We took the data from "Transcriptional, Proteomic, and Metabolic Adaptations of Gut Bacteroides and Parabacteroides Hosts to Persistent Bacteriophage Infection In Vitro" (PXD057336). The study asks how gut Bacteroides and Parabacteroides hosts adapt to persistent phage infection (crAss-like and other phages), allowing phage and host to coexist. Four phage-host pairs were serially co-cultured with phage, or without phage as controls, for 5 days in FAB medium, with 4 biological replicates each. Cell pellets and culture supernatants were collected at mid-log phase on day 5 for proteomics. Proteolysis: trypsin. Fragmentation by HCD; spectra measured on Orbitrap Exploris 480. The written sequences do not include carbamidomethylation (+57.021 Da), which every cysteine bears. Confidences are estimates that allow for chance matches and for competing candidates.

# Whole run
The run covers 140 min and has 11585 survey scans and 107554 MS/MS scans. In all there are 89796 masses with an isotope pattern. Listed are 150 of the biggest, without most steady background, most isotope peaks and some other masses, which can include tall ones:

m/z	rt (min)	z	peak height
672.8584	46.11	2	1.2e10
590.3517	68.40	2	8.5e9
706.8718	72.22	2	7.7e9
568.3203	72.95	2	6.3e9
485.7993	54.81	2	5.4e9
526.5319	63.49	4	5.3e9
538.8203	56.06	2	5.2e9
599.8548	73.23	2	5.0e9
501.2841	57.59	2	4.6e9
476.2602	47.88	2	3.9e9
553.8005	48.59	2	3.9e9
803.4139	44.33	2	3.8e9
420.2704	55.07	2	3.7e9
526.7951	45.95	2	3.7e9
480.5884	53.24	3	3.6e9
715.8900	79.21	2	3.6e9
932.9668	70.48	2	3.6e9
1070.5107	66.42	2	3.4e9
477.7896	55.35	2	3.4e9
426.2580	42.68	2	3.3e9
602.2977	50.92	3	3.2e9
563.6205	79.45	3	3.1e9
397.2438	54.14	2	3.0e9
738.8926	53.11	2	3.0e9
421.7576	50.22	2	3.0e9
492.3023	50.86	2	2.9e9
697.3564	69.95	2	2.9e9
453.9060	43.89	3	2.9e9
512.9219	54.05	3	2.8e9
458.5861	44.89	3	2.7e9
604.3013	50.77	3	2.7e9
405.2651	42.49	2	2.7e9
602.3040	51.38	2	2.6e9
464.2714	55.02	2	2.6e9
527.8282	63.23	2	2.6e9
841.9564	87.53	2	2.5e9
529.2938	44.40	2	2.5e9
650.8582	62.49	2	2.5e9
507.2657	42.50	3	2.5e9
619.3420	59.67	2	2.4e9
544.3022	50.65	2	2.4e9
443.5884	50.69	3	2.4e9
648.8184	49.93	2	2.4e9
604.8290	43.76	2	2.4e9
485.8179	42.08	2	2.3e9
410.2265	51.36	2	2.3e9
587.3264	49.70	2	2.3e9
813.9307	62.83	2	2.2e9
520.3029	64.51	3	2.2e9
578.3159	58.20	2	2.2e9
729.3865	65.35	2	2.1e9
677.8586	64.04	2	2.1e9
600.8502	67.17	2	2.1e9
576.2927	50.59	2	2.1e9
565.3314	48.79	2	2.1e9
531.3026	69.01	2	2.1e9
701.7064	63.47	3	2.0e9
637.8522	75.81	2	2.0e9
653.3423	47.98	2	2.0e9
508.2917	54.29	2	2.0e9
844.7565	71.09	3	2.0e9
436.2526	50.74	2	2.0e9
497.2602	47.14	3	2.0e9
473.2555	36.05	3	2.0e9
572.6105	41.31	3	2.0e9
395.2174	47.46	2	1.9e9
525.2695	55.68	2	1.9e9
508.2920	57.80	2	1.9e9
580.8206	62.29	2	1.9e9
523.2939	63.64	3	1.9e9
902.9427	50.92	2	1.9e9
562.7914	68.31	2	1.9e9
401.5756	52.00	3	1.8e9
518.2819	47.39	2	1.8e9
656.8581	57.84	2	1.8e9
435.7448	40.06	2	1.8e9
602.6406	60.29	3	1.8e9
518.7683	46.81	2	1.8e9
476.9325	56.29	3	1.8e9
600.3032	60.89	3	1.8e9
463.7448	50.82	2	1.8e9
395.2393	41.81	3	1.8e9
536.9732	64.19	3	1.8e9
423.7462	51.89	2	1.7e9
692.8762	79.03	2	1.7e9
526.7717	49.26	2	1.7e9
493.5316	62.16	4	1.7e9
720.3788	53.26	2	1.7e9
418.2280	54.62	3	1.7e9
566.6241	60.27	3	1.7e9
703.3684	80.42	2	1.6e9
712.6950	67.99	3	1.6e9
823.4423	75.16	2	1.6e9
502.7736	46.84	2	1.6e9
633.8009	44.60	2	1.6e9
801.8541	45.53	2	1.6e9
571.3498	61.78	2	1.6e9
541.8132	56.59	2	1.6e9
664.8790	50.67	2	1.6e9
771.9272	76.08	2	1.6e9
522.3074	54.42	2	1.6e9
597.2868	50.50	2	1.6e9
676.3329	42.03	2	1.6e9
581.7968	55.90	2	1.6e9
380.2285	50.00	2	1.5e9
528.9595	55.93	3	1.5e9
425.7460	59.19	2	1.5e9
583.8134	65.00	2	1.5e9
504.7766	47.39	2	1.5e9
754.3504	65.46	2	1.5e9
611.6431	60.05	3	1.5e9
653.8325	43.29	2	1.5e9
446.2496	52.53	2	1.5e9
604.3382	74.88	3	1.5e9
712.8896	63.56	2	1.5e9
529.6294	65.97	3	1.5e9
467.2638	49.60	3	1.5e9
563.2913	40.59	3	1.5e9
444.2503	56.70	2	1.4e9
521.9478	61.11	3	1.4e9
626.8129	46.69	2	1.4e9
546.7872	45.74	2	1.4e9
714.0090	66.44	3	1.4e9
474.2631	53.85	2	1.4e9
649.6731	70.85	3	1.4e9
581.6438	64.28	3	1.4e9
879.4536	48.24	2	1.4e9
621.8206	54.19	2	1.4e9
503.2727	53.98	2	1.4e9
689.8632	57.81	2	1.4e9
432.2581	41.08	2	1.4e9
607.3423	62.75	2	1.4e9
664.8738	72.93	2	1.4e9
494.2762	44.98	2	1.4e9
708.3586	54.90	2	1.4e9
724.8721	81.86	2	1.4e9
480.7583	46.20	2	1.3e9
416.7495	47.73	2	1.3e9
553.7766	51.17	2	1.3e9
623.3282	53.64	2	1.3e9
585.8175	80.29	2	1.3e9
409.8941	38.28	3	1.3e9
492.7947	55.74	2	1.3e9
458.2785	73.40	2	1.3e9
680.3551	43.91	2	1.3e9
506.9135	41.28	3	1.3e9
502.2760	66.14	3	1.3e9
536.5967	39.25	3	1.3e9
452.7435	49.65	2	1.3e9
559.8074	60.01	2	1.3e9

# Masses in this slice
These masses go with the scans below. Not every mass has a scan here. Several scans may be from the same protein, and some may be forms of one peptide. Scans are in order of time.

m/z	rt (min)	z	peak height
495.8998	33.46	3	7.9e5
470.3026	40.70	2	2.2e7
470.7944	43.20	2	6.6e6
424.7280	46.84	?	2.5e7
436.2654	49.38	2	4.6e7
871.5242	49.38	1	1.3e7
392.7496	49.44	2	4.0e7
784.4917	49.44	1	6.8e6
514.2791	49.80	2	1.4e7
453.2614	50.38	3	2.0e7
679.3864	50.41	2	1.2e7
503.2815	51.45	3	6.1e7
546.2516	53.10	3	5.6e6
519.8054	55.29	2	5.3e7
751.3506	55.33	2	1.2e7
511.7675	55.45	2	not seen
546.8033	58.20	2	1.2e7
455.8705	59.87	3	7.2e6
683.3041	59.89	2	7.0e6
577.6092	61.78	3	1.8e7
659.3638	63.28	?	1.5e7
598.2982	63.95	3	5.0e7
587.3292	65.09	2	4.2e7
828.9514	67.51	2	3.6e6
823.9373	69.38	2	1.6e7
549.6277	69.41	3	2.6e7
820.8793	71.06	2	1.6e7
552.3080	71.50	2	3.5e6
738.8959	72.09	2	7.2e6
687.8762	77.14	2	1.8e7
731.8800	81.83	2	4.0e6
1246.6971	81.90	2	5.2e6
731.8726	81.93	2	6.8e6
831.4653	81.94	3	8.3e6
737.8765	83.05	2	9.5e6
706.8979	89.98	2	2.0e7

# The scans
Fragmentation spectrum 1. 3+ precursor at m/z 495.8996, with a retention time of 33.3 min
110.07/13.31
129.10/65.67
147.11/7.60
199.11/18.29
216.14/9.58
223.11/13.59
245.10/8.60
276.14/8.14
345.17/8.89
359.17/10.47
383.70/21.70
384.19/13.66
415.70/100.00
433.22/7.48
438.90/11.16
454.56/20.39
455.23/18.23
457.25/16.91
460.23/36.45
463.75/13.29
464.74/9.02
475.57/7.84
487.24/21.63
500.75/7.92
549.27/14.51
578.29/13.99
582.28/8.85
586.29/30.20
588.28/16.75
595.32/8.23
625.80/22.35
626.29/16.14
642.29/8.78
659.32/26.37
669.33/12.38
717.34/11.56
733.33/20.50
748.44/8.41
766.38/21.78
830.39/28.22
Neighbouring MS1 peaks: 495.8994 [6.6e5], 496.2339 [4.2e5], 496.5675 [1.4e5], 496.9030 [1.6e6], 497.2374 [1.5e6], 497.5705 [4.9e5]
Call: none found

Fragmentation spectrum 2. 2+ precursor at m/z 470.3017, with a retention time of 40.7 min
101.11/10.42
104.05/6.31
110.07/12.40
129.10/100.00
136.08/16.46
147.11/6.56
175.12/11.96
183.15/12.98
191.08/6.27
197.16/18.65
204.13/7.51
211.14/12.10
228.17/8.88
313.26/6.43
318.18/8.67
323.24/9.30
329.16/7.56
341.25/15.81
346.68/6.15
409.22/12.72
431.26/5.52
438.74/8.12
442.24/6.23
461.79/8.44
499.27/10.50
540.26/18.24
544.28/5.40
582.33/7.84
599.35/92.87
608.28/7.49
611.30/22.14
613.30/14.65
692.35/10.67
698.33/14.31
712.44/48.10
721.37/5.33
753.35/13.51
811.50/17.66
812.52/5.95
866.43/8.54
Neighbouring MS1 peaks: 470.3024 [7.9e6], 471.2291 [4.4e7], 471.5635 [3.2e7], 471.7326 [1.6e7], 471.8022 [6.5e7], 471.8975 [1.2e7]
Call: KVLQINPK
Assignment confidence: 0.98
Alternative assignments: -
From: Tetratricopeptide repeat protein (GKD70_18645, A0A9Q4QXL4, Parabacteroides distasonis)
What each peak is: 101.11 -> a1 | 129.10 -> y1-H2O | 147.11 -> y1 | 211.14 -> b2-NH3 | 228.17 -> b2 | 313.26 -> a3 | 323.24 -> b3-H2O | 341.25 -> b3 | 461.79 -> precursor-NH3^2 | 582.33 -> y5-NH3 | 599.35 -> y5 | 712.44 -> y6 | 811.50 -> y7
Likely interfering peptide: RGDIGNTSAMYAR, charge 3, m/z 471.23; its peaks: 175.12 -> y1 | 329.16 -> b3 | 409.22 -> y3 | 442.24 -> b4 | 540.26 -> y4 | 611.30 -> y5 | 613.30 -> b6 | 698.33 -> y6

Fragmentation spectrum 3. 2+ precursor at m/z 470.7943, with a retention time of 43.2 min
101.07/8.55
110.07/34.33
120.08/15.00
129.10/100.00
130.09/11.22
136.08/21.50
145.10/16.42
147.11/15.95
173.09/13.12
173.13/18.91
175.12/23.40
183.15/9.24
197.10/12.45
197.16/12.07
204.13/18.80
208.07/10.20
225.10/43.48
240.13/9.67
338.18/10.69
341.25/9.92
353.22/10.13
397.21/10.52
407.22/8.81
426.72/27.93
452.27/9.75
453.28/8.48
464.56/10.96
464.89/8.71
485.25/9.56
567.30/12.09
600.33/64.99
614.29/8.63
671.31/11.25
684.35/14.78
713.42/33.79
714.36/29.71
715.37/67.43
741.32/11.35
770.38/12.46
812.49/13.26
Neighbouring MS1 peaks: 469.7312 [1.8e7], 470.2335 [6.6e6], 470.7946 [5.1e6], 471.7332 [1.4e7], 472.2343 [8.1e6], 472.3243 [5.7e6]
Call: KVLLNPEK
Assignment confidence: 0.75
Alternative assignments: -
What each peak is: 129.10 -> y1-H2O | 130.09 -> y1-NH3 | 147.11 -> y1 | 341.25 -> b3 | 600.33 -> y5 | 713.42 -> y6 | 812.49 -> y7

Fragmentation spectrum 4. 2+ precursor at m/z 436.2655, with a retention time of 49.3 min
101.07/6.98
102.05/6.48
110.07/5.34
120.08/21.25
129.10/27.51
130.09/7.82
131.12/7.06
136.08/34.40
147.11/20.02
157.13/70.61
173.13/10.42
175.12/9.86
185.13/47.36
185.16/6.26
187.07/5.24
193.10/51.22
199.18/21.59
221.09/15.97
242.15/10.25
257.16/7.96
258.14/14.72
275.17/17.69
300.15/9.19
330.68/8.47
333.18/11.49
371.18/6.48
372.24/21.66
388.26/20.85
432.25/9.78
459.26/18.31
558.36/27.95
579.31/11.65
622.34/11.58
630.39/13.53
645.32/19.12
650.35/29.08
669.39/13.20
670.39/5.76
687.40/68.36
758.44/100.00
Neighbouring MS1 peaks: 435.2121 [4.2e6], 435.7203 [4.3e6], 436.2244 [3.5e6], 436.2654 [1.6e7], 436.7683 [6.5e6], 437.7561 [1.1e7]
Call: IAEGILQK
Assignment confidence: 0.99
Alternative assignments: -
From: Uncharacterized protein (DWX27_11385, A0AAQ0RSR5, Bacteroides intestinalis)
What each peak is: 101.07 -> Q immonium | 102.05 -> E immonium | 129.10 -> y1-H2O | 130.09 -> y1-NH3 | 147.11 -> y1 | 157.13 -> a2 | 185.13 -> b2 | 187.07 -> int EG | 242.15 -> int LQ | 257.16 -> y2-H2O | 258.14 -> y2-NH3 | 275.17 -> y2 | 300.15 -> int EGI | 388.26 -> y3 | 558.36 -> y5 | 669.39 -> y6-H2O | 687.40 -> y6 | 758.44 -> y7
Likely interfering peptide: GYAFVGEK, charge 2, m/z 435.72; its peaks: 221.09 -> b2 | 333.18 -> y3 | 432.25 -> y4 | 579.31 -> y5 | 650.35 -> y6

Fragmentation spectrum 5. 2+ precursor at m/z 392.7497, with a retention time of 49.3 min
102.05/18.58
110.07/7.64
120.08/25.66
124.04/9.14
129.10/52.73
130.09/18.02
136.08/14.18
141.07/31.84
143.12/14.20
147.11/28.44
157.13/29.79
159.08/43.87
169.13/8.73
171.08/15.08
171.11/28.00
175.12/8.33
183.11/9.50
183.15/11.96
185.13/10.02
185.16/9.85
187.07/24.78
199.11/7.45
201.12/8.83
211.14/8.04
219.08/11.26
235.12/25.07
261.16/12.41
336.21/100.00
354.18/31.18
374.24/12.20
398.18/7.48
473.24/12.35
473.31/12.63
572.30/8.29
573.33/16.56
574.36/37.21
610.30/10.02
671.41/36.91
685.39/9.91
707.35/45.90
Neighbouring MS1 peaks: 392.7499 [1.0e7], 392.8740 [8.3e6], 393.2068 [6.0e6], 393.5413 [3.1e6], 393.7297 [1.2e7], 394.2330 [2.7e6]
Call: LPTVLNK
Assignment confidence: 0.99
Alternative assignments: -
From: Uncharacterized protein (DWX27_11385, A0AAQ0RSR5, Bacteroides intestinalis)
What each peak is: 129.10 -> y1-H2O | 130.09 -> y1-NH3 | 147.11 -> y1 | 183.15 -> a2 | 211.14 -> b2 | 261.16 -> y2 | 336.21 -> y6^2 | 374.24 -> y3 | 473.31 -> y4 | 574.36 -> y5 | 671.41 -> y6

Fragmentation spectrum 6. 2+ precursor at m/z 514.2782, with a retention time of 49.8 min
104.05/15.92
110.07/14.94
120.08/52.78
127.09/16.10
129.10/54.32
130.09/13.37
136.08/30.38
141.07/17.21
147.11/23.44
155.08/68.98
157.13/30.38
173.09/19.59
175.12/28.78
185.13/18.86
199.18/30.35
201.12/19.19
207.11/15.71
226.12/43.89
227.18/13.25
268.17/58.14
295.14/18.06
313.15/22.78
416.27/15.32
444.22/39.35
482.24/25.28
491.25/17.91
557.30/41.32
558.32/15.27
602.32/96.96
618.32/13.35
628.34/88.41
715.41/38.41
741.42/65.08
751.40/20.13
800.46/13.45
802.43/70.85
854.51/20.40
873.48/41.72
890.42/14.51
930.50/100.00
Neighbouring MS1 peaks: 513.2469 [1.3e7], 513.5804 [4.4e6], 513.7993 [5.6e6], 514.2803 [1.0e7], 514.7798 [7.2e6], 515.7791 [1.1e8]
Call: PGASLGEAIGR
Assignment confidence: 0.99
Alternative assignments: -
From: RNA polymerase sigma-54 factor (rpoN, A0A415ND28, Bacteroides intestinalis)
What each peak is: 127.09 -> a2 | 155.08 -> b2 | 157.13 -> int AI-CO | 175.12 -> y1 | 185.13 -> int AI | 201.12 -> int SL | 226.12 -> b3 | 295.14 -> b4-H2O | 313.15 -> b4 | 416.27 -> y4 | 602.32 -> y6 | 715.41 -> y7 | 802.43 -> y8 | 873.48 -> y9 | 930.50 -> y10

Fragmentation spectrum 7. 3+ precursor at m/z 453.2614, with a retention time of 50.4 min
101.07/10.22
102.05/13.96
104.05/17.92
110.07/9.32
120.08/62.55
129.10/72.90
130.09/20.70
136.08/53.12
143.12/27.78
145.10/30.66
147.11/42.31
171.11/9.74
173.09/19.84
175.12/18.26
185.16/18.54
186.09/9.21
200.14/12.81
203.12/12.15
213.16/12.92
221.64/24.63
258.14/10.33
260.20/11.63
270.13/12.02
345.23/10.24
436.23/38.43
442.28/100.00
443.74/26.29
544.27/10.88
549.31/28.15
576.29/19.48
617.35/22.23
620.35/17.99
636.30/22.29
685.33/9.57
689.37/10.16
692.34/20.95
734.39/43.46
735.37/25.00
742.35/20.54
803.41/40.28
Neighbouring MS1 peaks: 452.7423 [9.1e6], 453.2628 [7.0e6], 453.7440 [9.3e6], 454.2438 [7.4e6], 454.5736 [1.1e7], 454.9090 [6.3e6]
Call: YRQQLNIPVAR
Assignment confidence: 0.99
Alternative assignments: -
From: RNA polymerase sigma-54 factor (rpoN, A0A415ND28, Bacteroides intestinalis)
What each peak is: 101.07 -> Q immonium | 136.08 -> Y immonium | 175.12 -> y1 | 221.64 -> y4^2 | 442.28 -> y4 | 576.29 -> b4 | 689.37 -> b5 | 803.41 -> b6

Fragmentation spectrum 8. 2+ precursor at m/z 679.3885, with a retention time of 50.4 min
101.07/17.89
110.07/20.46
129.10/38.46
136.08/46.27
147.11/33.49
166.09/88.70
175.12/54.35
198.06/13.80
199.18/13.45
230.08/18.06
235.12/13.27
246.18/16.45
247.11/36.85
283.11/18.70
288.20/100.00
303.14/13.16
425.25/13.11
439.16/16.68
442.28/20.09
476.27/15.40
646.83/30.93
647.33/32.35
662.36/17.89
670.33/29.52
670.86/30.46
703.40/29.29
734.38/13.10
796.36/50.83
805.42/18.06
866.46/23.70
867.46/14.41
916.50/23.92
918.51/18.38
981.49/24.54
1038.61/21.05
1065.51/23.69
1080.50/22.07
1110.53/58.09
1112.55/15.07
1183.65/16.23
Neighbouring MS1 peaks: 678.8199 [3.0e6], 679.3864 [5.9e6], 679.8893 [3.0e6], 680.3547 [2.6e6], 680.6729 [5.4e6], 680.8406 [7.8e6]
Call: YRQQLNIPVAR
Assignment confidence: 0.90
Alternative assignments: -
From: RNA polymerase sigma-54 factor (rpoN, A0A415ND28, Bacteroides intestinalis)
What each peak is: 101.07 -> Q immonium | 136.08 -> Y immonium | 175.12 -> y1 | 303.14 -> b2-NH3 | 425.25 -> y4-NH3 | 442.28 -> y4 | 916.50 -> b7 | 1038.61 -> y9 | 1183.65 -> b10
Likely interfering peptide: VM(ox)EDYGAVTEVK, charge 2, m/z 678.82; its peaks: 147.11 -> y1 | 246.18 -> y2 | 247.11 -> b2 | 476.27 -> y4 | 703.40 -> y7 | 866.46 -> y8 | 981.49 -> y9 | 1110.53 -> y10

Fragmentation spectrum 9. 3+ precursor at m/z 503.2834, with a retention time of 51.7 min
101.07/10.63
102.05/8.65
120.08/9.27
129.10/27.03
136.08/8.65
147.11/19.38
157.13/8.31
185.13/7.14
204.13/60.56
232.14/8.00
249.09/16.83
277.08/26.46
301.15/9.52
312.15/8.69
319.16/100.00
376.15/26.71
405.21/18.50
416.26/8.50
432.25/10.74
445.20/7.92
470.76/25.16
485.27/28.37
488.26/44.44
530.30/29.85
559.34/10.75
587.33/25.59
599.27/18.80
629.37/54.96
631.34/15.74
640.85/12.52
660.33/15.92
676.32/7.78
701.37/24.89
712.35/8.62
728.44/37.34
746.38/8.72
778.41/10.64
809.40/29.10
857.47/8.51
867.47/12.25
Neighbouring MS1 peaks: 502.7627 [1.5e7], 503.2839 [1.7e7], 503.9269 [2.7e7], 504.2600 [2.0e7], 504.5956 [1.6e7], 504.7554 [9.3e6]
Call: LNPRPGASLGEAIGR
Assignment confidence: 0.60
Alternative assignments: -
From: RNA polymerase sigma-54 factor (rpoN, A0A415ND28, Bacteroides intestinalis), if the peptide is right
What each peak is: 102.05 -> E immonium | 232.14 -> y2 | 416.26 -> y4 | 640.85 -> y13^2
Likely interfering peptide: RYPAVNPIDSYSK, charge 3, m/z 503.93; its peaks: 147.11 -> y1 | 488.26 -> b4 | 587.33 -> b5 | 599.27 -> y5 | 701.37 -> b6 | 712.35 -> y6 | 809.40 -> y7

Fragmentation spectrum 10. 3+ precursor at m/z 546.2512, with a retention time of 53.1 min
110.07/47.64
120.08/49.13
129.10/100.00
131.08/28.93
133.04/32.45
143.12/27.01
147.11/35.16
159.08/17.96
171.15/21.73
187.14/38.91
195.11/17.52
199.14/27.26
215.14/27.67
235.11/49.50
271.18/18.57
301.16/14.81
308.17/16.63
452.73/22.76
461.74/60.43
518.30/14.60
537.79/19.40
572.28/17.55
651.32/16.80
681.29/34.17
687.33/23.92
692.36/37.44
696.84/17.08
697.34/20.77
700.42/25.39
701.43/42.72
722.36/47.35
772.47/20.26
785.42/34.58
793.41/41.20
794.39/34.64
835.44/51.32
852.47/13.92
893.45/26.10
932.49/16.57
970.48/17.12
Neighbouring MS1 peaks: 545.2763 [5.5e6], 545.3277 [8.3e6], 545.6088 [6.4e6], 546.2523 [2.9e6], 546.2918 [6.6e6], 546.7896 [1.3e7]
Call: DFTEMVEEHTKNR picked at isotope +1
Assignment confidence: 0.45
Alternative assignments: -
From: RNA polymerase sigma-54 factor (rpoN, A0A415ND28, Bacteroides intestinalis), if the peptide is right
What each peak is: 110.07 -> H immonium | 120.08 -> F immonium | 235.11 -> a2 | 518.30 -> y4 | 572.28 -> y9^2 | 687.33 -> y11^2

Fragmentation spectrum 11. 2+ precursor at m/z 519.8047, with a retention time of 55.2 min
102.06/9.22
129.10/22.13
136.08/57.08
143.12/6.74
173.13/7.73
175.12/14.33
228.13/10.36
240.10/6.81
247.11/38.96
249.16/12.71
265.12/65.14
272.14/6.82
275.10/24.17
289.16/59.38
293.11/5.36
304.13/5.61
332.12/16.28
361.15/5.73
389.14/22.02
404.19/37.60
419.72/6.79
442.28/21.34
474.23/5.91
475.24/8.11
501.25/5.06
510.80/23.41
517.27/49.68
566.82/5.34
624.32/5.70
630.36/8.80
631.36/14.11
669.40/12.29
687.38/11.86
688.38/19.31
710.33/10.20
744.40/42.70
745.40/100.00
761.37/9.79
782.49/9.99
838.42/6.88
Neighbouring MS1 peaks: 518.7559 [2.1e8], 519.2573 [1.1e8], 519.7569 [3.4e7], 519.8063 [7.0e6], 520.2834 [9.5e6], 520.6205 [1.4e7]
Call: QQLNIPVAR
Assignment confidence: 0.90
Alternative assignments: -
From: RNA polymerase sigma-54 factor (rpoN, A0A415ND28, Bacteroides intestinalis)
What each peak is: 175.12 -> y1 | 240.10 -> b2-NH3 | 442.28 -> y4 | 510.80 -> precursor-H2O^2 | 669.40 -> y6 | 782.49 -> y7
Likely interfering peptide: EYGGLLDNR, charge 2, m/z 518.76; its peaks: 289.16 -> y2 | 293.11 -> b2 | 404.19 -> y3 | 517.27 -> y4 | 687.38 -> y6 | 744.40 -> y7

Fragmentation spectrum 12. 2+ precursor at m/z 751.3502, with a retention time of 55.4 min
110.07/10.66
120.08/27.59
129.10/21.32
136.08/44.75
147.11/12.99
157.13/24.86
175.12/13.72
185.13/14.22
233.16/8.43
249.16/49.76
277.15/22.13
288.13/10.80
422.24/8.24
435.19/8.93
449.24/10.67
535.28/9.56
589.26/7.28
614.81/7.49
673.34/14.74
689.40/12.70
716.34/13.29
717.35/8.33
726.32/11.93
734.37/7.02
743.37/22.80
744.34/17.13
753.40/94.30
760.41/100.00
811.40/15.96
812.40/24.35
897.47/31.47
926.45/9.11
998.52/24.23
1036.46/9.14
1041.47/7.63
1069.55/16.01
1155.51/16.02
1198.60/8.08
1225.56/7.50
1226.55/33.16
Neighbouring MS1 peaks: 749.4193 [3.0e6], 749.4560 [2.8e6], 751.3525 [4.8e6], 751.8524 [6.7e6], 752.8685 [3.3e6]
Call: LYANDNPEYFQK
Assignment confidence: 0.90
Alternative assignments: -
From: TonB-dependent receptor (DW712_16100, A0A414L660, Bacteroides intestinalis)
What each peak is: 120.08 -> F immonium | 129.10 -> y1-H2O | 136.08 -> Y immonium | 147.11 -> y1 | 249.16 -> a2 | 277.15 -> b2 | 422.24 -> y3 | 811.40 -> y6 | 1225.56 -> y10

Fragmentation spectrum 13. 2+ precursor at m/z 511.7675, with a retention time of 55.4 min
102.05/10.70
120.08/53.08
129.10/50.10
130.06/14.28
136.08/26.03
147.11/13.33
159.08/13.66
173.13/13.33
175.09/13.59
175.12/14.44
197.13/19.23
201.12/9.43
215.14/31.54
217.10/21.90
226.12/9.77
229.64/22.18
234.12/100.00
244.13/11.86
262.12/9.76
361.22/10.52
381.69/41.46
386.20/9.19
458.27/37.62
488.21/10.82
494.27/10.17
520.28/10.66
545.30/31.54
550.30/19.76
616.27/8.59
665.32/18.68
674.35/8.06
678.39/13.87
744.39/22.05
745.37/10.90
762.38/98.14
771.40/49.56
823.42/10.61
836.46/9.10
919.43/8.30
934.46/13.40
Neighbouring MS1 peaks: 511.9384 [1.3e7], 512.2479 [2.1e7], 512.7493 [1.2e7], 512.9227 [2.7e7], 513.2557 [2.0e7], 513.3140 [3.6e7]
Call: DASAAIYGVR
Assignment confidence: 0.90
Alternative assignments: -
From: TonB-dependent receptor (DW712_16100, A0A414L660, Bacteroides intestinalis)
What each peak is: 136.08 -> Y immonium | 159.08 -> a2 | 175.12 -> y1 | 494.27 -> y4 | 678.39 -> y6 | 836.46 -> y8
Likely interfering peptide: ELLDKYPESPVSR, charge 3, m/z 511.60; its peaks: 361.22 -> y3 | 458.27 -> y4 | 545.30 -> y5 | 674.35 -> y6 | 771.40 -> y7 | 934.46 -> y8

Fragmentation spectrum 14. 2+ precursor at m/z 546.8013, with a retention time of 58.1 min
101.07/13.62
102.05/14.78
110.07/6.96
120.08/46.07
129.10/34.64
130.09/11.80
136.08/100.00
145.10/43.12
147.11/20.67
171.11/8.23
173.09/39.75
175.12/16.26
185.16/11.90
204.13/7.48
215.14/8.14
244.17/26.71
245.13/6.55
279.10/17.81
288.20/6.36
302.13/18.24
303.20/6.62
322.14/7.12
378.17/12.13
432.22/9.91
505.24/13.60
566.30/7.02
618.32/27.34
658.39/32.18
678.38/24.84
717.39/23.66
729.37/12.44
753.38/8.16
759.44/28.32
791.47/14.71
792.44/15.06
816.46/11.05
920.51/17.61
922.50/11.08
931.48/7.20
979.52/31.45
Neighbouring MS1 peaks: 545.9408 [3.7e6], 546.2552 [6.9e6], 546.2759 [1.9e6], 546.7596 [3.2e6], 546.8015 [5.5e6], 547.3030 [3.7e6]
Call: TAEIGYTLPK
Assignment confidence: 0.99
Alternative assignments: -
From: TonB-dependent receptor (DW712_16100, A0A414L660, Bacteroides intestinalis)
What each peak is: 102.05 -> E immonium | 129.10 -> y1-H2O | 130.09 -> y1-NH3 | 136.08 -> Y immonium | 145.10 -> a2 | 147.11 -> y1 | 171.11 -> int IG | 173.09 -> b2 | 215.14 -> int TL | 244.17 -> y2 | 302.13 -> b3 | 322.14 -> int GYT | 678.38 -> y6 | 791.47 -> y7 | 920.51 -> y8

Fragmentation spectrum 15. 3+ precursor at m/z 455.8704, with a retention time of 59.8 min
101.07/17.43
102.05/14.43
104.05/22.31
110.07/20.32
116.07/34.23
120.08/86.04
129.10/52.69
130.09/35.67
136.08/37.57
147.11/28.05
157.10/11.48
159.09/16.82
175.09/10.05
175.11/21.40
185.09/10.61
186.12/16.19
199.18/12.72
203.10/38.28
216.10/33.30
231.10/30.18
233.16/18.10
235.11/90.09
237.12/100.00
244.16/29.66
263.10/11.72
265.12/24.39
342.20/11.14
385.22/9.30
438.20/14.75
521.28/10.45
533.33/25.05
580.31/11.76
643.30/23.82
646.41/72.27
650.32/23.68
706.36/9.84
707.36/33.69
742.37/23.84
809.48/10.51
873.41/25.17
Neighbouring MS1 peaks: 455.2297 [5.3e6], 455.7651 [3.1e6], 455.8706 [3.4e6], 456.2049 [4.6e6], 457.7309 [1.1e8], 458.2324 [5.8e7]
Call: DFTEMVEEHTK
Assignment confidence: 0.99
Alternative assignments: -
From: RNA polymerase sigma-54 factor (rpoN, A0A415ND28, Bacteroides intestinalis)
What each peak is: 102.05 -> E immonium | 104.05 -> M immonium | 110.07 -> H immonium | 116.07 -> y2-NH3^2 | 120.08 -> F immonium | 129.10 -> y1-H2O | 130.09 -> y1-NH3 | 147.11 -> y1 | 235.11 -> a2 | 263.10 -> b2 | 385.22 -> y3 | 643.30 -> y5 | 742.37 -> y6 | 873.41 -> y7

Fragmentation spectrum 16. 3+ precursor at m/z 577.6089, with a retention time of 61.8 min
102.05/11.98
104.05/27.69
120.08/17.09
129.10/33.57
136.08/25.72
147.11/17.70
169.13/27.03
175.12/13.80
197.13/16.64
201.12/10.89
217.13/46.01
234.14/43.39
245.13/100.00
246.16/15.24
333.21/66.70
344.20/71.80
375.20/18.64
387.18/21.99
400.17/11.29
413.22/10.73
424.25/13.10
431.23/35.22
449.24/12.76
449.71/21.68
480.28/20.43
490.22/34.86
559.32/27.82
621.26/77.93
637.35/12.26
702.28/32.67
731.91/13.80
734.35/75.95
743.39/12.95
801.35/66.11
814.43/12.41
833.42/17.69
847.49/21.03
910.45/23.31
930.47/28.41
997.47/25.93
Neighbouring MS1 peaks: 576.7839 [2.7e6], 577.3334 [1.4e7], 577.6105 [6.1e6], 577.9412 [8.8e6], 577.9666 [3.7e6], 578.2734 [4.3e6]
Call: ADYSHQVPVIMDEAR
Assignment confidence: 0.99
Alternative assignments: -
From: Uncharacterized protein (DWX27_11385, A0AAQ0RSR5, Bacteroides intestinalis)
What each peak is: 102.05 -> E immonium | 104.05 -> M immonium | 136.08 -> Y immonium | 169.13 -> int VP-CO | 175.12 -> y1 | 197.13 -> int VP | 246.16 -> y2 | 375.20 -> y3 | 449.71 -> b8^2 | 490.22 -> y4 | 621.26 -> y5 | 702.28 -> b6 | 734.35 -> y6 | 801.35 -> b7 | 833.42 -> y7 | 930.47 -> y8 | 997.47 -> b9

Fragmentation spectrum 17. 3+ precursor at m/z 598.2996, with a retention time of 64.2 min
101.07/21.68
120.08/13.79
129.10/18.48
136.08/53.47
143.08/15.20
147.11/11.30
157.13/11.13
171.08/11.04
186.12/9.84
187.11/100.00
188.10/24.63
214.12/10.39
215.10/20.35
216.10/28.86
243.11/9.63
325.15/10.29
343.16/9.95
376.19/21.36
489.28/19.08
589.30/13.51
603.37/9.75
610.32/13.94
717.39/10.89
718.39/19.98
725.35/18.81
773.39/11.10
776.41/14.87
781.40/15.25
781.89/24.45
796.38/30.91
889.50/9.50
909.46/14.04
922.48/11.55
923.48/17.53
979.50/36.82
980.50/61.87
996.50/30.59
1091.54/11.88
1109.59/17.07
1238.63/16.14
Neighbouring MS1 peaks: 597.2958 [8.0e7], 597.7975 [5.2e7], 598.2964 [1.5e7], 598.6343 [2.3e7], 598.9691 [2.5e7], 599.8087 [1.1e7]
Call: none found
Some peaks fit a peptide that may have been co-isolated: DVQNVELSLADGDYKK, charge 3, m/z 598.64; its peaks: 147.11 -> y1 | 215.10 -> b2 | 343.16 -> b3 | 610.32 -> y5 | 725.35 -> y6 | 796.38 -> y7 | 909.46 -> y8 | 996.50 -> y9 | 1109.59 -> y10 | 1238.63 -> y11

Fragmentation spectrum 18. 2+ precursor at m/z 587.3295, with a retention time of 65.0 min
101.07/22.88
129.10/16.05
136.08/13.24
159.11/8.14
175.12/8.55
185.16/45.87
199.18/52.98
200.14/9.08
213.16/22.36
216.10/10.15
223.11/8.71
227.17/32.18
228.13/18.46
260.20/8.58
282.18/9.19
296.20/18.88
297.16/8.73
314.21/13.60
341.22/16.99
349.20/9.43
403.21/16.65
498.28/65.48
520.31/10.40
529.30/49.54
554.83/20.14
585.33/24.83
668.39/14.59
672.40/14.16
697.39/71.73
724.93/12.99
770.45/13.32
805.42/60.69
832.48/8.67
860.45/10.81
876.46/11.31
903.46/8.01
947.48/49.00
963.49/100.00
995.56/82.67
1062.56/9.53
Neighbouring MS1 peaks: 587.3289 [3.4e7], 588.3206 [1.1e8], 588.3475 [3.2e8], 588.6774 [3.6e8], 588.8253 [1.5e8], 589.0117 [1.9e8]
Call: ILSYPAPGDLK
Assignment confidence: 0.99
Alternative assignments: -
From: Uncharacterized protein (DWX27_11385, A0AAQ0RSR5, Bacteroides intestinalis)
What each peak is: 129.10 -> y1-H2O | 136.08 -> Y immonium | 199.18 -> a2 | 227.17 -> b2 | 260.20 -> y2 | 296.20 -> b3-H2O | 314.21 -> b3 | 349.20 -> y7^2 | 529.30 -> y5 | 697.39 -> y7 | 860.45 -> y8 | 947.48 -> y9
Likely interfering peptide: IVSAPSEGLFR, charge 2, m/z 588.32; its peaks: 175.12 -> y1 | 213.16 -> b2 | 805.42 -> y7 | 876.46 -> y8 | 963.49 -> y9 | 1062.56 -> y10

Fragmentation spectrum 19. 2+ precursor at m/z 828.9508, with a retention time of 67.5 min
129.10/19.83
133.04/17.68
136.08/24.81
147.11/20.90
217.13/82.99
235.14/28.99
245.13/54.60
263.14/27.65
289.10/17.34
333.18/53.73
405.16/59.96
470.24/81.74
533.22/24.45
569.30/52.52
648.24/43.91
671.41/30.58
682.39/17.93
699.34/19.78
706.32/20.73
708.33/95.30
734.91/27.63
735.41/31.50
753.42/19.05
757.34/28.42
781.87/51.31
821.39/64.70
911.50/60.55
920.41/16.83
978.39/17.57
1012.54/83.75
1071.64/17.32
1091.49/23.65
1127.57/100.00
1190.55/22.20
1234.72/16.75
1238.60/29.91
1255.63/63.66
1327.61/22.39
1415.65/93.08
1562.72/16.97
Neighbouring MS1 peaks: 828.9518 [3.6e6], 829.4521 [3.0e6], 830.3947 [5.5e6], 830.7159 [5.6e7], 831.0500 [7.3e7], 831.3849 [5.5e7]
Call: TSPHYSTVIPLLNSK
Assignment confidence: 0.90
Alternative assignments: -
From: Cell shape-determining protein MreC (DWZ95_16565, A0A3E4KP99, Bacteroides intestinalis)
What each peak is: 129.10 -> y1-H2O | 136.08 -> Y immonium | 147.11 -> y1 | 671.41 -> y6 | 734.91 -> y13^2 | 735.41 -> y13^2 M+1 | 1071.64 -> y10 | 1234.72 -> y11

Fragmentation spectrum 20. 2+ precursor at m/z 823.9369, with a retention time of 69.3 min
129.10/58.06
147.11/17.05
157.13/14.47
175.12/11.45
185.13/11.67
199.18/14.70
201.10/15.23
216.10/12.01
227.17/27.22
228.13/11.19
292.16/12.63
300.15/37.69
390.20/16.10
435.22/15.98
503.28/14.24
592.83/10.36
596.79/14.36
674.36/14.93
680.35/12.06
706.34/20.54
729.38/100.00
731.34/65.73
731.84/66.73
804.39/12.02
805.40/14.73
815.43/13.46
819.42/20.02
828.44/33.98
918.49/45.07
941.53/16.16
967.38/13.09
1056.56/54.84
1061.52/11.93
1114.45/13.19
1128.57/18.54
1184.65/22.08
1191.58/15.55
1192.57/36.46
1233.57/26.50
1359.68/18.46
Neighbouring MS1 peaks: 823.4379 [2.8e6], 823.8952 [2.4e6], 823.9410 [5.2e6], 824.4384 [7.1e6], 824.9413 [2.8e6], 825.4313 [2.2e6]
Call: LADYKDIVPELNEK
Assignment confidence: 0.99
Alternative assignments: -
From: Uncharacterized protein (DWX27_11385, A0AAQ0RSR5, Bacteroides intestinalis)
What each peak is: 129.10 -> y1-H2O | 147.11 -> y1 | 157.13 -> a2 | 185.13 -> b2 | 228.13 -> int LN | 292.16 -> int YK | 300.15 -> b3 | 390.20 -> y3 | 503.28 -> y4 | 592.83 -> y10^2 | 674.36 -> y11^2 | 706.34 -> b6 | 729.38 -> y6 | 815.43 -> precursor-NH3^2 | 819.42 -> b7 | 828.44 -> y7 | 918.49 -> b8 | 941.53 -> y8 | 1056.56 -> y9 | 1184.65 -> y10

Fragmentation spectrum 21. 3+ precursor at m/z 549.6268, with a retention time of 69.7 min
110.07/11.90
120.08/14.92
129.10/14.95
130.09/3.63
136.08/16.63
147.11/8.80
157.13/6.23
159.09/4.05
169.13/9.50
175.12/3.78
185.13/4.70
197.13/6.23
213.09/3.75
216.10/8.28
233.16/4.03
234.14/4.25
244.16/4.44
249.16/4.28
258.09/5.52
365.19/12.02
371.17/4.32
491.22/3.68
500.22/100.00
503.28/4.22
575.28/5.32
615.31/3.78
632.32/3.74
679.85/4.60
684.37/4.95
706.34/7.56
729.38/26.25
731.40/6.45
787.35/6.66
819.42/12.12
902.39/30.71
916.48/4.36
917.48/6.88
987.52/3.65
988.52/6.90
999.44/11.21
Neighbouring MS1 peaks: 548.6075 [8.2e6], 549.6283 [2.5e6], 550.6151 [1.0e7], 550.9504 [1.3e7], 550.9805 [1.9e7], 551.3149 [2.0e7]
The same neutral mass as scan 20, at another charge and at about the same time. Shared peaks include that scan's b2, b6, b7, y1, y4 and y6.
Call: LADYKDIVPELNEK
Assignment confidence: 0.99
Alternative assignments: -
From: Uncharacterized protein (DWX27_11385, A0AAQ0RSR5, Bacteroides intestinalis)
What each peak is: 129.10 -> y1-H2O | 130.09 -> y1-NH3 | 136.08 -> Y immonium | 147.11 -> y1 | 157.13 -> a2 | 185.13 -> b2 | 365.19 -> y6^2 | 503.28 -> y4 | 632.32 -> y5 | 706.34 -> b6 | 729.38 -> y6 | 819.42 -> b7

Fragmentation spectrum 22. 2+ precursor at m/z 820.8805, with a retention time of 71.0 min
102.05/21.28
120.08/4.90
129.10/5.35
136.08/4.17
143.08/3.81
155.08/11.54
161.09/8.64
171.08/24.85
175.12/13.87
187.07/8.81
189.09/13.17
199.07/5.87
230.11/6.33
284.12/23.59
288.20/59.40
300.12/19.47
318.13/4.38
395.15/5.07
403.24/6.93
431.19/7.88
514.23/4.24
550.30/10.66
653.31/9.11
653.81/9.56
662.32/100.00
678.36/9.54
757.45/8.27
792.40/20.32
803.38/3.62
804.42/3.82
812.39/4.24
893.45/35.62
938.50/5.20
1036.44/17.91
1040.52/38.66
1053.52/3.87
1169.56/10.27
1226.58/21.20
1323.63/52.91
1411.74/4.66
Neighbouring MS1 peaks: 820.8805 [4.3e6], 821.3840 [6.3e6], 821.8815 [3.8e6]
Call: TSEPGEFTNQFDIR
Assignment confidence: 0.99
Alternative assignments: -
From: TonB-dependent receptor (DW712_16100, A0A414L660, Bacteroides intestinalis)
What each peak is: 102.05 -> E immonium | 120.08 -> F immonium | 155.08 -> int PG | 161.09 -> a2 | 171.08 -> b2-H2O | 175.12 -> y1 | 187.07 -> int GE | 189.09 -> b2 | 284.12 -> int EPG | 288.20 -> y2 | 300.12 -> b3-H2O | 318.13 -> b3 | 431.19 -> int PGEF | 550.30 -> y4 | 653.31 -> y11-H2O^2 | 653.81 -> y11-NH3^2 | 662.32 -> y11^2 | 678.36 -> y5 | 792.40 -> y6 | 893.45 -> y7 | 1040.52 -> y8 | 1169.56 -> y9 | 1226.58 -> y10 | 1323.63 -> y11

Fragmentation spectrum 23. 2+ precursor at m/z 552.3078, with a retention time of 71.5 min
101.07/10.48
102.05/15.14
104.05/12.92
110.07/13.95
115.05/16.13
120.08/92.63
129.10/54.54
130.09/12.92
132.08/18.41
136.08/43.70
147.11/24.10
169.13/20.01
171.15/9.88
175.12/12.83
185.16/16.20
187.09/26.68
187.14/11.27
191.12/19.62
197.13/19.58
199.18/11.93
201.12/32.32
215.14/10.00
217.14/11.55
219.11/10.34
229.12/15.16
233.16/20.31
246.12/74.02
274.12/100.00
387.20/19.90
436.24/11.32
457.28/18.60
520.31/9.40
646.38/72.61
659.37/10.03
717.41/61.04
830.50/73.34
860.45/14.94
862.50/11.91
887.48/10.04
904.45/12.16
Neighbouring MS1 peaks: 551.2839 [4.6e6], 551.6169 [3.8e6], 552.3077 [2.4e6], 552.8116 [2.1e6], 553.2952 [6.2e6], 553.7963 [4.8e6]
Call: SWLAPLTTSK
Assignment confidence: 0.99
Alternative assignments: -
From: Carboxymuconolactone decarboxylase family protein (BILFYP9_04265, A0A6N2X5D3, Bacteroides intestinalis)
What each peak is: 129.10 -> y1-H2O | 130.09 -> y1-NH3 | 147.11 -> y1 | 187.14 -> int LT-CO | 197.13 -> int LT-H2O | 215.14 -> int LT | 246.12 -> a2 | 274.12 -> b2 | 387.20 -> b3 | 436.24 -> y4 | 646.38 -> y6 | 717.41 -> y7 | 830.50 -> y8

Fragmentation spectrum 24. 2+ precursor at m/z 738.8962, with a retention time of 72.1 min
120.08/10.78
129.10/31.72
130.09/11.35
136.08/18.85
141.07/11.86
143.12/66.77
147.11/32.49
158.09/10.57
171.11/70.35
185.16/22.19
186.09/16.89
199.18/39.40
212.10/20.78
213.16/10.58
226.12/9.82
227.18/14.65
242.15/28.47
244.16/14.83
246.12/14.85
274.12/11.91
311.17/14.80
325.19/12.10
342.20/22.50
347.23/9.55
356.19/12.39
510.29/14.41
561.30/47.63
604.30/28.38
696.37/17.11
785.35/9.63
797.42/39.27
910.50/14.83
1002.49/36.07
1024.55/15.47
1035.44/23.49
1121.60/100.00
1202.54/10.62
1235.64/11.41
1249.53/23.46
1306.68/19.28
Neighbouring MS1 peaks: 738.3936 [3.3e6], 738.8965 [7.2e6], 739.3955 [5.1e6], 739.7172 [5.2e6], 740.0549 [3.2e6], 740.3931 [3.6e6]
Call: AVANPNITWYTVK
Assignment confidence: 0.99
Alternative assignments: -
From: TonB-dependent receptor (DW712_16100, A0A414L660, Bacteroides intestinalis)
What each peak is: 129.10 -> y1-H2O | 130.09 -> y1-NH3 | 136.08 -> Y immonium | 143.12 -> a2 | 147.11 -> y1 | 158.09 -> int AN-CO | 171.11 -> b2 | 186.09 -> int AN | 212.10 -> int NP | 242.15 -> b3 | 325.19 -> int PNI | 347.23 -> y3 | 356.19 -> b4 | 510.29 -> y4 | 561.30 -> y9^2 | 696.37 -> y5 | 797.42 -> y6 | 910.50 -> y7 | 1024.55 -> y8 | 1121.60 -> y9 | 1235.64 -> y10 | 1306.68 -> y11
Likely interfering peptide: LIDVSYTYDQMK, charge 2, m/z 738.36; its peaks: 227.18 -> b2 | 342.20 -> b3 | 785.35 -> y6 | 1035.44 -> y8 | 1249.53 -> y10

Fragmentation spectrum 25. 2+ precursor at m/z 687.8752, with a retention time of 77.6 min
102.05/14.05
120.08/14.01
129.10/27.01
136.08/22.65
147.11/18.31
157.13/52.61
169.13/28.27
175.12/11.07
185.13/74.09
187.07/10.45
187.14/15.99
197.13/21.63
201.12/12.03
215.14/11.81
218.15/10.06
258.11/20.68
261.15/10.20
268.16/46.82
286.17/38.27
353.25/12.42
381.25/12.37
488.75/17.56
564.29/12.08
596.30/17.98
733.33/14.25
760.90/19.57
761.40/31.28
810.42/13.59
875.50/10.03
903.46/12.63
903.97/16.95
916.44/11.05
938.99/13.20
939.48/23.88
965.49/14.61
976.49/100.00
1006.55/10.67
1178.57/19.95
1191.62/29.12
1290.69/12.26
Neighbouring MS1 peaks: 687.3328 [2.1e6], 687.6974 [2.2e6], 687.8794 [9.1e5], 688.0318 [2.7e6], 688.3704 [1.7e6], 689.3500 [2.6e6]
Call: IATIPGTFGAAMPK
Assignment confidence: 0.90
Alternative assignments: -
From: TonB-dependent receptor (DW712_16100, A0A414L660, Bacteroides intestinalis)
What each peak is: 120.08 -> F immonium | 129.10 -> y1-H2O | 147.11 -> y1 | 157.13 -> a2 | 185.13 -> b2 | 187.14 -> int TI-CO | 197.13 -> int TI-H2O | 215.14 -> int TI | 268.16 -> b3-H2O | 286.17 -> b3 | 381.25 -> b4-H2O | 488.75 -> y10^2 | 976.49 -> y10

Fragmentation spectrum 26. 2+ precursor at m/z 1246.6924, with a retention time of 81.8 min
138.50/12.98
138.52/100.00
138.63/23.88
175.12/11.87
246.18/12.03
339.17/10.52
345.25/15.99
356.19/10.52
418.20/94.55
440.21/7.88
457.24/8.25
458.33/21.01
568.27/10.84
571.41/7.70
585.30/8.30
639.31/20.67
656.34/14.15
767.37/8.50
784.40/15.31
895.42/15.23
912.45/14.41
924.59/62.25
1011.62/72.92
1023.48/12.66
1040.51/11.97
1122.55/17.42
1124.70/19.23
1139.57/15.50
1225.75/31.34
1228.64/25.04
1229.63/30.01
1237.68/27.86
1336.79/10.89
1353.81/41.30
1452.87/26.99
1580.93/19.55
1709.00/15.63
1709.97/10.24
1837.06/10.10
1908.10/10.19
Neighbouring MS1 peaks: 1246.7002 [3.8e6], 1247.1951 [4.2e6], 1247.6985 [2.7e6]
Call: QVQTQAQQQVQTLSPQQILVVK
Assignment confidence: 0.99
Alternative assignments: -
From: RNA polymerase sigma-54 factor (rpoN, A0A415ND28, Bacteroides intestinalis)
What each peak is: 246.18 -> y2 | 339.17 -> b3-NH3 | 345.25 -> y3 | 356.19 -> b3 | 440.21 -> b4-NH3 | 457.24 -> b4 | 458.33 -> y4 | 568.27 -> b5-NH3 | 571.41 -> y5 | 585.30 -> b5 | 639.31 -> b6-NH3 | 656.34 -> b6 | 767.37 -> b7-NH3 | 784.40 -> b7 | 895.42 -> b8-NH3 | 912.45 -> b8 | 924.59 -> y8 | 1011.62 -> y9 | 1023.48 -> b9-NH3 | 1040.51 -> b9 | 1122.55 -> b10-NH3 | 1124.70 -> y10 | 1139.57 -> b10 | 1225.75 -> y11 | 1237.68 -> precursor-H2O^2 | 1336.79 -> y12-NH3 | 1353.81 -> y12 | 1452.87 -> y13 | 1580.93 -> y14 | 1709.00 -> y15 | 1837.06 -> y16 | 1908.10 -> y17

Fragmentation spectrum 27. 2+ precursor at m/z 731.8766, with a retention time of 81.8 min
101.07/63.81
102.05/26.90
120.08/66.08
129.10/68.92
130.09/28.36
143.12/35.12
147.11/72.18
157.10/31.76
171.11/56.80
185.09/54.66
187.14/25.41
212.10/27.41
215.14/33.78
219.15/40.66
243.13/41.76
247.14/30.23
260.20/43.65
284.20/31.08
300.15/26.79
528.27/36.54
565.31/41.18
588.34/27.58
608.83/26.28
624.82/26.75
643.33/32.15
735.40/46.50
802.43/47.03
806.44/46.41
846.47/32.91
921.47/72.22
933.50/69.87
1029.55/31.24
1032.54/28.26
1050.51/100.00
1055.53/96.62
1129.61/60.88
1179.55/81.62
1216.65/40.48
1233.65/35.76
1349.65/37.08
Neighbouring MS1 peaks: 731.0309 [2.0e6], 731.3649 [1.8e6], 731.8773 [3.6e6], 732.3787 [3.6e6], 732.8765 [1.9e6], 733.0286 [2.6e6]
Call: LGLEEDAFEQAIK
Assignment confidence: 0.99
Alternative assignments: -
From: RNA polymerase sigma-54 factor (rpoN, A0A415ND28, Bacteroides intestinalis)
What each peak is: 101.07 -> Q immonium | 102.05 -> E immonium | 120.08 -> F immonium | 129.10 -> y1-H2O | 130.09 -> y1-NH3 | 143.12 -> a2 | 147.11 -> y1 | 171.11 -> b2 | 215.14 -> int LE-CO | 243.13 -> int LE | 260.20 -> y2 | 284.20 -> b3 | 300.15 -> int GLE | 588.34 -> y5 | 735.40 -> y6 | 806.44 -> y7 | 921.47 -> y8 | 1050.51 -> y9 | 1179.55 -> y10 | 1349.65 -> y12

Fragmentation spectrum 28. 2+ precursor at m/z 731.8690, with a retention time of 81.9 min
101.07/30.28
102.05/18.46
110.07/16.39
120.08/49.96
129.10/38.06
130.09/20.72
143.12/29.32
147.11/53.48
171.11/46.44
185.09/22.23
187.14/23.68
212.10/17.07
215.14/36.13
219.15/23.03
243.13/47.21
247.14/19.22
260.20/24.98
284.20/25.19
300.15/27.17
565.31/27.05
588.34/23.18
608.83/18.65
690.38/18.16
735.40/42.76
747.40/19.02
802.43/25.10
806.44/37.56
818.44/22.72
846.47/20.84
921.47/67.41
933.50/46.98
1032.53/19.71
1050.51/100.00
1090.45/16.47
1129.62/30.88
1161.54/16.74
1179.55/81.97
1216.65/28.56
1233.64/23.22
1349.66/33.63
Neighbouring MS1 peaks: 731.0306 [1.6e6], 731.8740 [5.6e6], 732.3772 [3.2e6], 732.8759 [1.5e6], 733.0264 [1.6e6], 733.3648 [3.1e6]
Same precursor as scan 27 and at about the same time. Recurring here: that scan's y2, y5, y6, y7, y8, y9, y10 and y12.
Call: LGLEEDAFEQAIK
Assignment confidence: 0.90
Alternative assignments: -
From: RNA polymerase sigma-54 factor (rpoN, A0A415ND28, Bacteroides intestinalis)
What each peak is: 101.07 -> Q immonium | 102.05 -> E immonium | 120.08 -> F immonium | 129.10 -> y1-H2O | 130.09 -> y1-NH3 | 143.12 -> a2 | 147.11 -> y1 | 171.11 -> b2 | 215.14 -> int LE-CO | 243.13 -> int LE | 260.20 -> y2 | 284.20 -> b3 | 300.15 -> int GLE | 588.34 -> y5 | 735.40 -> y6 | 806.44 -> y7 | 921.47 -> y8 | 1050.51 -> y9 | 1161.54 -> y10-H2O | 1179.55 -> y10 | 1349.66 -> y12
Likely interfering peptide: SGETEDATIADIAVATNSGQIK, charge 3, m/z 731.03; its peaks: 747.40 -> y7 | 818.44 -> y8 | 1090.45 -> b11 | 1216.65 -> y12

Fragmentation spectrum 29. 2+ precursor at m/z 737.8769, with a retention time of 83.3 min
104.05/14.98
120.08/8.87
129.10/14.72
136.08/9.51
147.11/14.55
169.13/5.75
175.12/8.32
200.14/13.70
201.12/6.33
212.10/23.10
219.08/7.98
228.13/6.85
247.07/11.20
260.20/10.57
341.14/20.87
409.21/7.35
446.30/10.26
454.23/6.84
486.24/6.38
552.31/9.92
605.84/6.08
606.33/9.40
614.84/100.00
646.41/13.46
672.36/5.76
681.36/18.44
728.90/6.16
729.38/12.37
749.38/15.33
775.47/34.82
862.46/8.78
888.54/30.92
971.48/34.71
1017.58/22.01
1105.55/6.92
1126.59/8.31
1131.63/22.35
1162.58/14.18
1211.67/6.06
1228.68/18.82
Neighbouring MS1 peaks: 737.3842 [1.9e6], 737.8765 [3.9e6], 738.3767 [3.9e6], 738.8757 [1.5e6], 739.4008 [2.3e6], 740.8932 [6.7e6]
Call: MDPNEIESISVLK
Assignment confidence: 0.99
Alternative assignments: -
From: TonB-dependent receptor (DW712_16100, A0A414L660, Bacteroides intestinalis)
What each peak is: 104.05 -> M immonium | 129.10 -> y1-H2O | 147.11 -> y1 | 201.12 -> int SI | 212.10 -> int PN | 219.08 -> a2 | 247.07 -> b2 | 260.20 -> y2 | 341.14 -> int PNE | 446.30 -> y4 | 454.23 -> int PNEI | 605.84 -> y11-H2O^2 | 606.33 -> y11-NH3^2 | 614.84 -> y11^2 | 646.41 -> y6 | 672.36 -> y12^2 | 888.54 -> y8 | 1017.58 -> y9 | 1131.63 -> y10 | 1228.68 -> y11

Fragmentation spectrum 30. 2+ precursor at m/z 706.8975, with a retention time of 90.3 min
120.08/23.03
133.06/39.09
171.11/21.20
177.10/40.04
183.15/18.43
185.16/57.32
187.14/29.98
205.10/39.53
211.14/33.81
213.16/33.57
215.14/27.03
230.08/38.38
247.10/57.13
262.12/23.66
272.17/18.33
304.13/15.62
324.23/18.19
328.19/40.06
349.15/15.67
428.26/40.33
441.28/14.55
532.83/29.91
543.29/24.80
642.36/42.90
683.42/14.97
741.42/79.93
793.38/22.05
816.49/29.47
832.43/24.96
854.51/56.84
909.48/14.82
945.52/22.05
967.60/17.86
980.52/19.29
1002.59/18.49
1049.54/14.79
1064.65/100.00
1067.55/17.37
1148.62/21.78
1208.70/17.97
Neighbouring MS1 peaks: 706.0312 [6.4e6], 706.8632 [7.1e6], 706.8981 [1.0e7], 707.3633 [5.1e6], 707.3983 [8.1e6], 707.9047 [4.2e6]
Call: GFGSPLIVVDGVPR
Assignment confidence: 0.99
Alternative assignments: -
From: TonB-dependent receptor (DW712_16100, A0A414L660, Bacteroides intestinalis)
What each peak is: 120.08 -> F immonium | 177.10 -> a2 | 183.15 -> int PL-CO | 205.10 -> b2 | 211.14 -> int PL | 262.12 -> b3 | 272.17 -> y2 | 324.23 -> int PLI | 349.15 -> b4 | 428.26 -> y4 | 532.83 -> y10^2 | 543.29 -> y5 | 642.36 -> y6 | 741.42 -> y7 | 854.51 -> y8 | 967.60 -> y9 | 1064.65 -> y10 | 1208.70 -> y12
Likely interfering peptide: VLDLIAHM(ox)ASVNN, charge 2, m/z 706.86; its peaks: 133.06 -> y1 | 213.16 -> b2 | 247.10 -> y2 | 328.19 -> b3 | 909.48 -> b8 | 980.52 -> b9 | 1067.55 -> b10

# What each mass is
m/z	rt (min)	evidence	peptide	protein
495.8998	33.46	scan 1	unknown	-
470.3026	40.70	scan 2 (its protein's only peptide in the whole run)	KVLQINPK	Tetratricopeptide repeat protein (A0A9Q4QXL4) (rests on one peptide)
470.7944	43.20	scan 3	KVLLNPEK (uncertain)	-
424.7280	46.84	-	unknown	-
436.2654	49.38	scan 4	IAEGILQK	Uncharacterized protein (A0AAQ0RSR5)
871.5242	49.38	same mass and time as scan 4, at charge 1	IAEGILQK	Uncharacterized protein (A0AAQ0RSR5)
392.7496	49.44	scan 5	LPTVLNK	Uncharacterized protein (A0AAQ0RSR5)
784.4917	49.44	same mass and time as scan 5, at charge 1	LPTVLNK	Uncharacterized protein (A0AAQ0RSR5)
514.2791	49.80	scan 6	PGASLGEAIGR	rpoN
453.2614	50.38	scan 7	YRQQLNIPVAR	rpoN
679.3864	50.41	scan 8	YRQQLNIPVAR	rpoN
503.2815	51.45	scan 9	LNPRPGASLGEAIGR (uncertain)	rpoN, if the peptide is right
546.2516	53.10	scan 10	DFTEMVEEHTKNR picked at isotope +1 (only a guess)	rpoN, if the peptide is right
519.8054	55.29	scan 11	QQLNIPVAR	rpoN
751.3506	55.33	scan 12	LYANDNPEYFQK	TonB-dependent receptor (A0A414L660)
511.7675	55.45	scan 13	DASAAIYGVR	TonB-dependent receptor (A0A414L660)
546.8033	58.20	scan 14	TAEIGYTLPK	TonB-dependent receptor (A0A414L660)
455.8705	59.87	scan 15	DFTEMVEEHTK	rpoN
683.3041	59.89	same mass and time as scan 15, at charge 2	DFTEMVEEHTK	rpoN
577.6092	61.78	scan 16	ADYSHQVPVIMDEAR	Uncharacterized protein (A0AAQ0RSR5)
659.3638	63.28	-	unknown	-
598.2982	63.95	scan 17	unknown	-
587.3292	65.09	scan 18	ILSYPAPGDLK	Uncharacterized protein (A0AAQ0RSR5)
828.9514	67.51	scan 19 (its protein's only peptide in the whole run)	TSPHYSTVIPLLNSK	Cell shape-determining protein MreC (A0A3E4KP99) (rests on one peptide)
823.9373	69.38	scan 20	LADYKDIVPELNEK	Uncharacterized protein (A0AAQ0RSR5)
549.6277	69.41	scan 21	LADYKDIVPELNEK	Uncharacterized protein (A0AAQ0RSR5)
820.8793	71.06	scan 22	TSEPGEFTNQFDIR	TonB-dependent receptor (A0A414L660)
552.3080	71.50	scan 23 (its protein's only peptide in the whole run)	SWLAPLTTSK	Carboxymuconolactone decarboxylase family protein (A0A6N2X5D3) (rests on one peptide)
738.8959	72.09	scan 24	AVANPNITWYTVK	TonB-dependent receptor (A0A414L660)
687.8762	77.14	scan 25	IATIPGTFGAAMPK	TonB-dependent receptor (A0A414L660)
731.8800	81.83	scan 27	LGLEEDAFEQAIK	rpoN
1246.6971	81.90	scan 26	QVQTQAQQQVQTLSPQQILVVK	rpoN
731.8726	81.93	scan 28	LGLEEDAFEQAIK	rpoN
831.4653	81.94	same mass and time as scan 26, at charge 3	QVQTQAQQQVQTLSPQQILVVK	rpoN
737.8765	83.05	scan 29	MDPNEIESISVLK	TonB-dependent receptor (A0A414L660)
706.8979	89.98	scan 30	GFGSPLIVVDGVPR	TonB-dependent receptor (A0A414L660)

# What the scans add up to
- Scans 4, 5, 16, 18, 20 and 21: 5 peptides of Uncharacterized protein (DWX27_11385, A0AAQ0RSR5, Bacteroides intestinalis). These scans cover residues 65-79, 82-92, 99-105 and 159-180 of its 180 residues.
- Scans 6, 7, 8, 11, 15, 26, 27 and 28: 6 peptides of RNA polymerase sigma-54 factor (rpoN, A0A415ND28, Bacteroides intestinalis). These scans cover residues 7-28, 247-259, 268-278, 314-324 and 483-493 of its 496 residues. Scans 9 and 10 may belong here too.
- Scans 12, 13, 14, 22, 24, 25, 29 and 30: 8 peptides of TonB-dependent receptor (DW712_16100, A0A414L660, Bacteroides intestinalis). These scans cover residues 178-205, 211-233, 413-424, 708-720, 754-767 and 1000-1009 of its 1065 residues.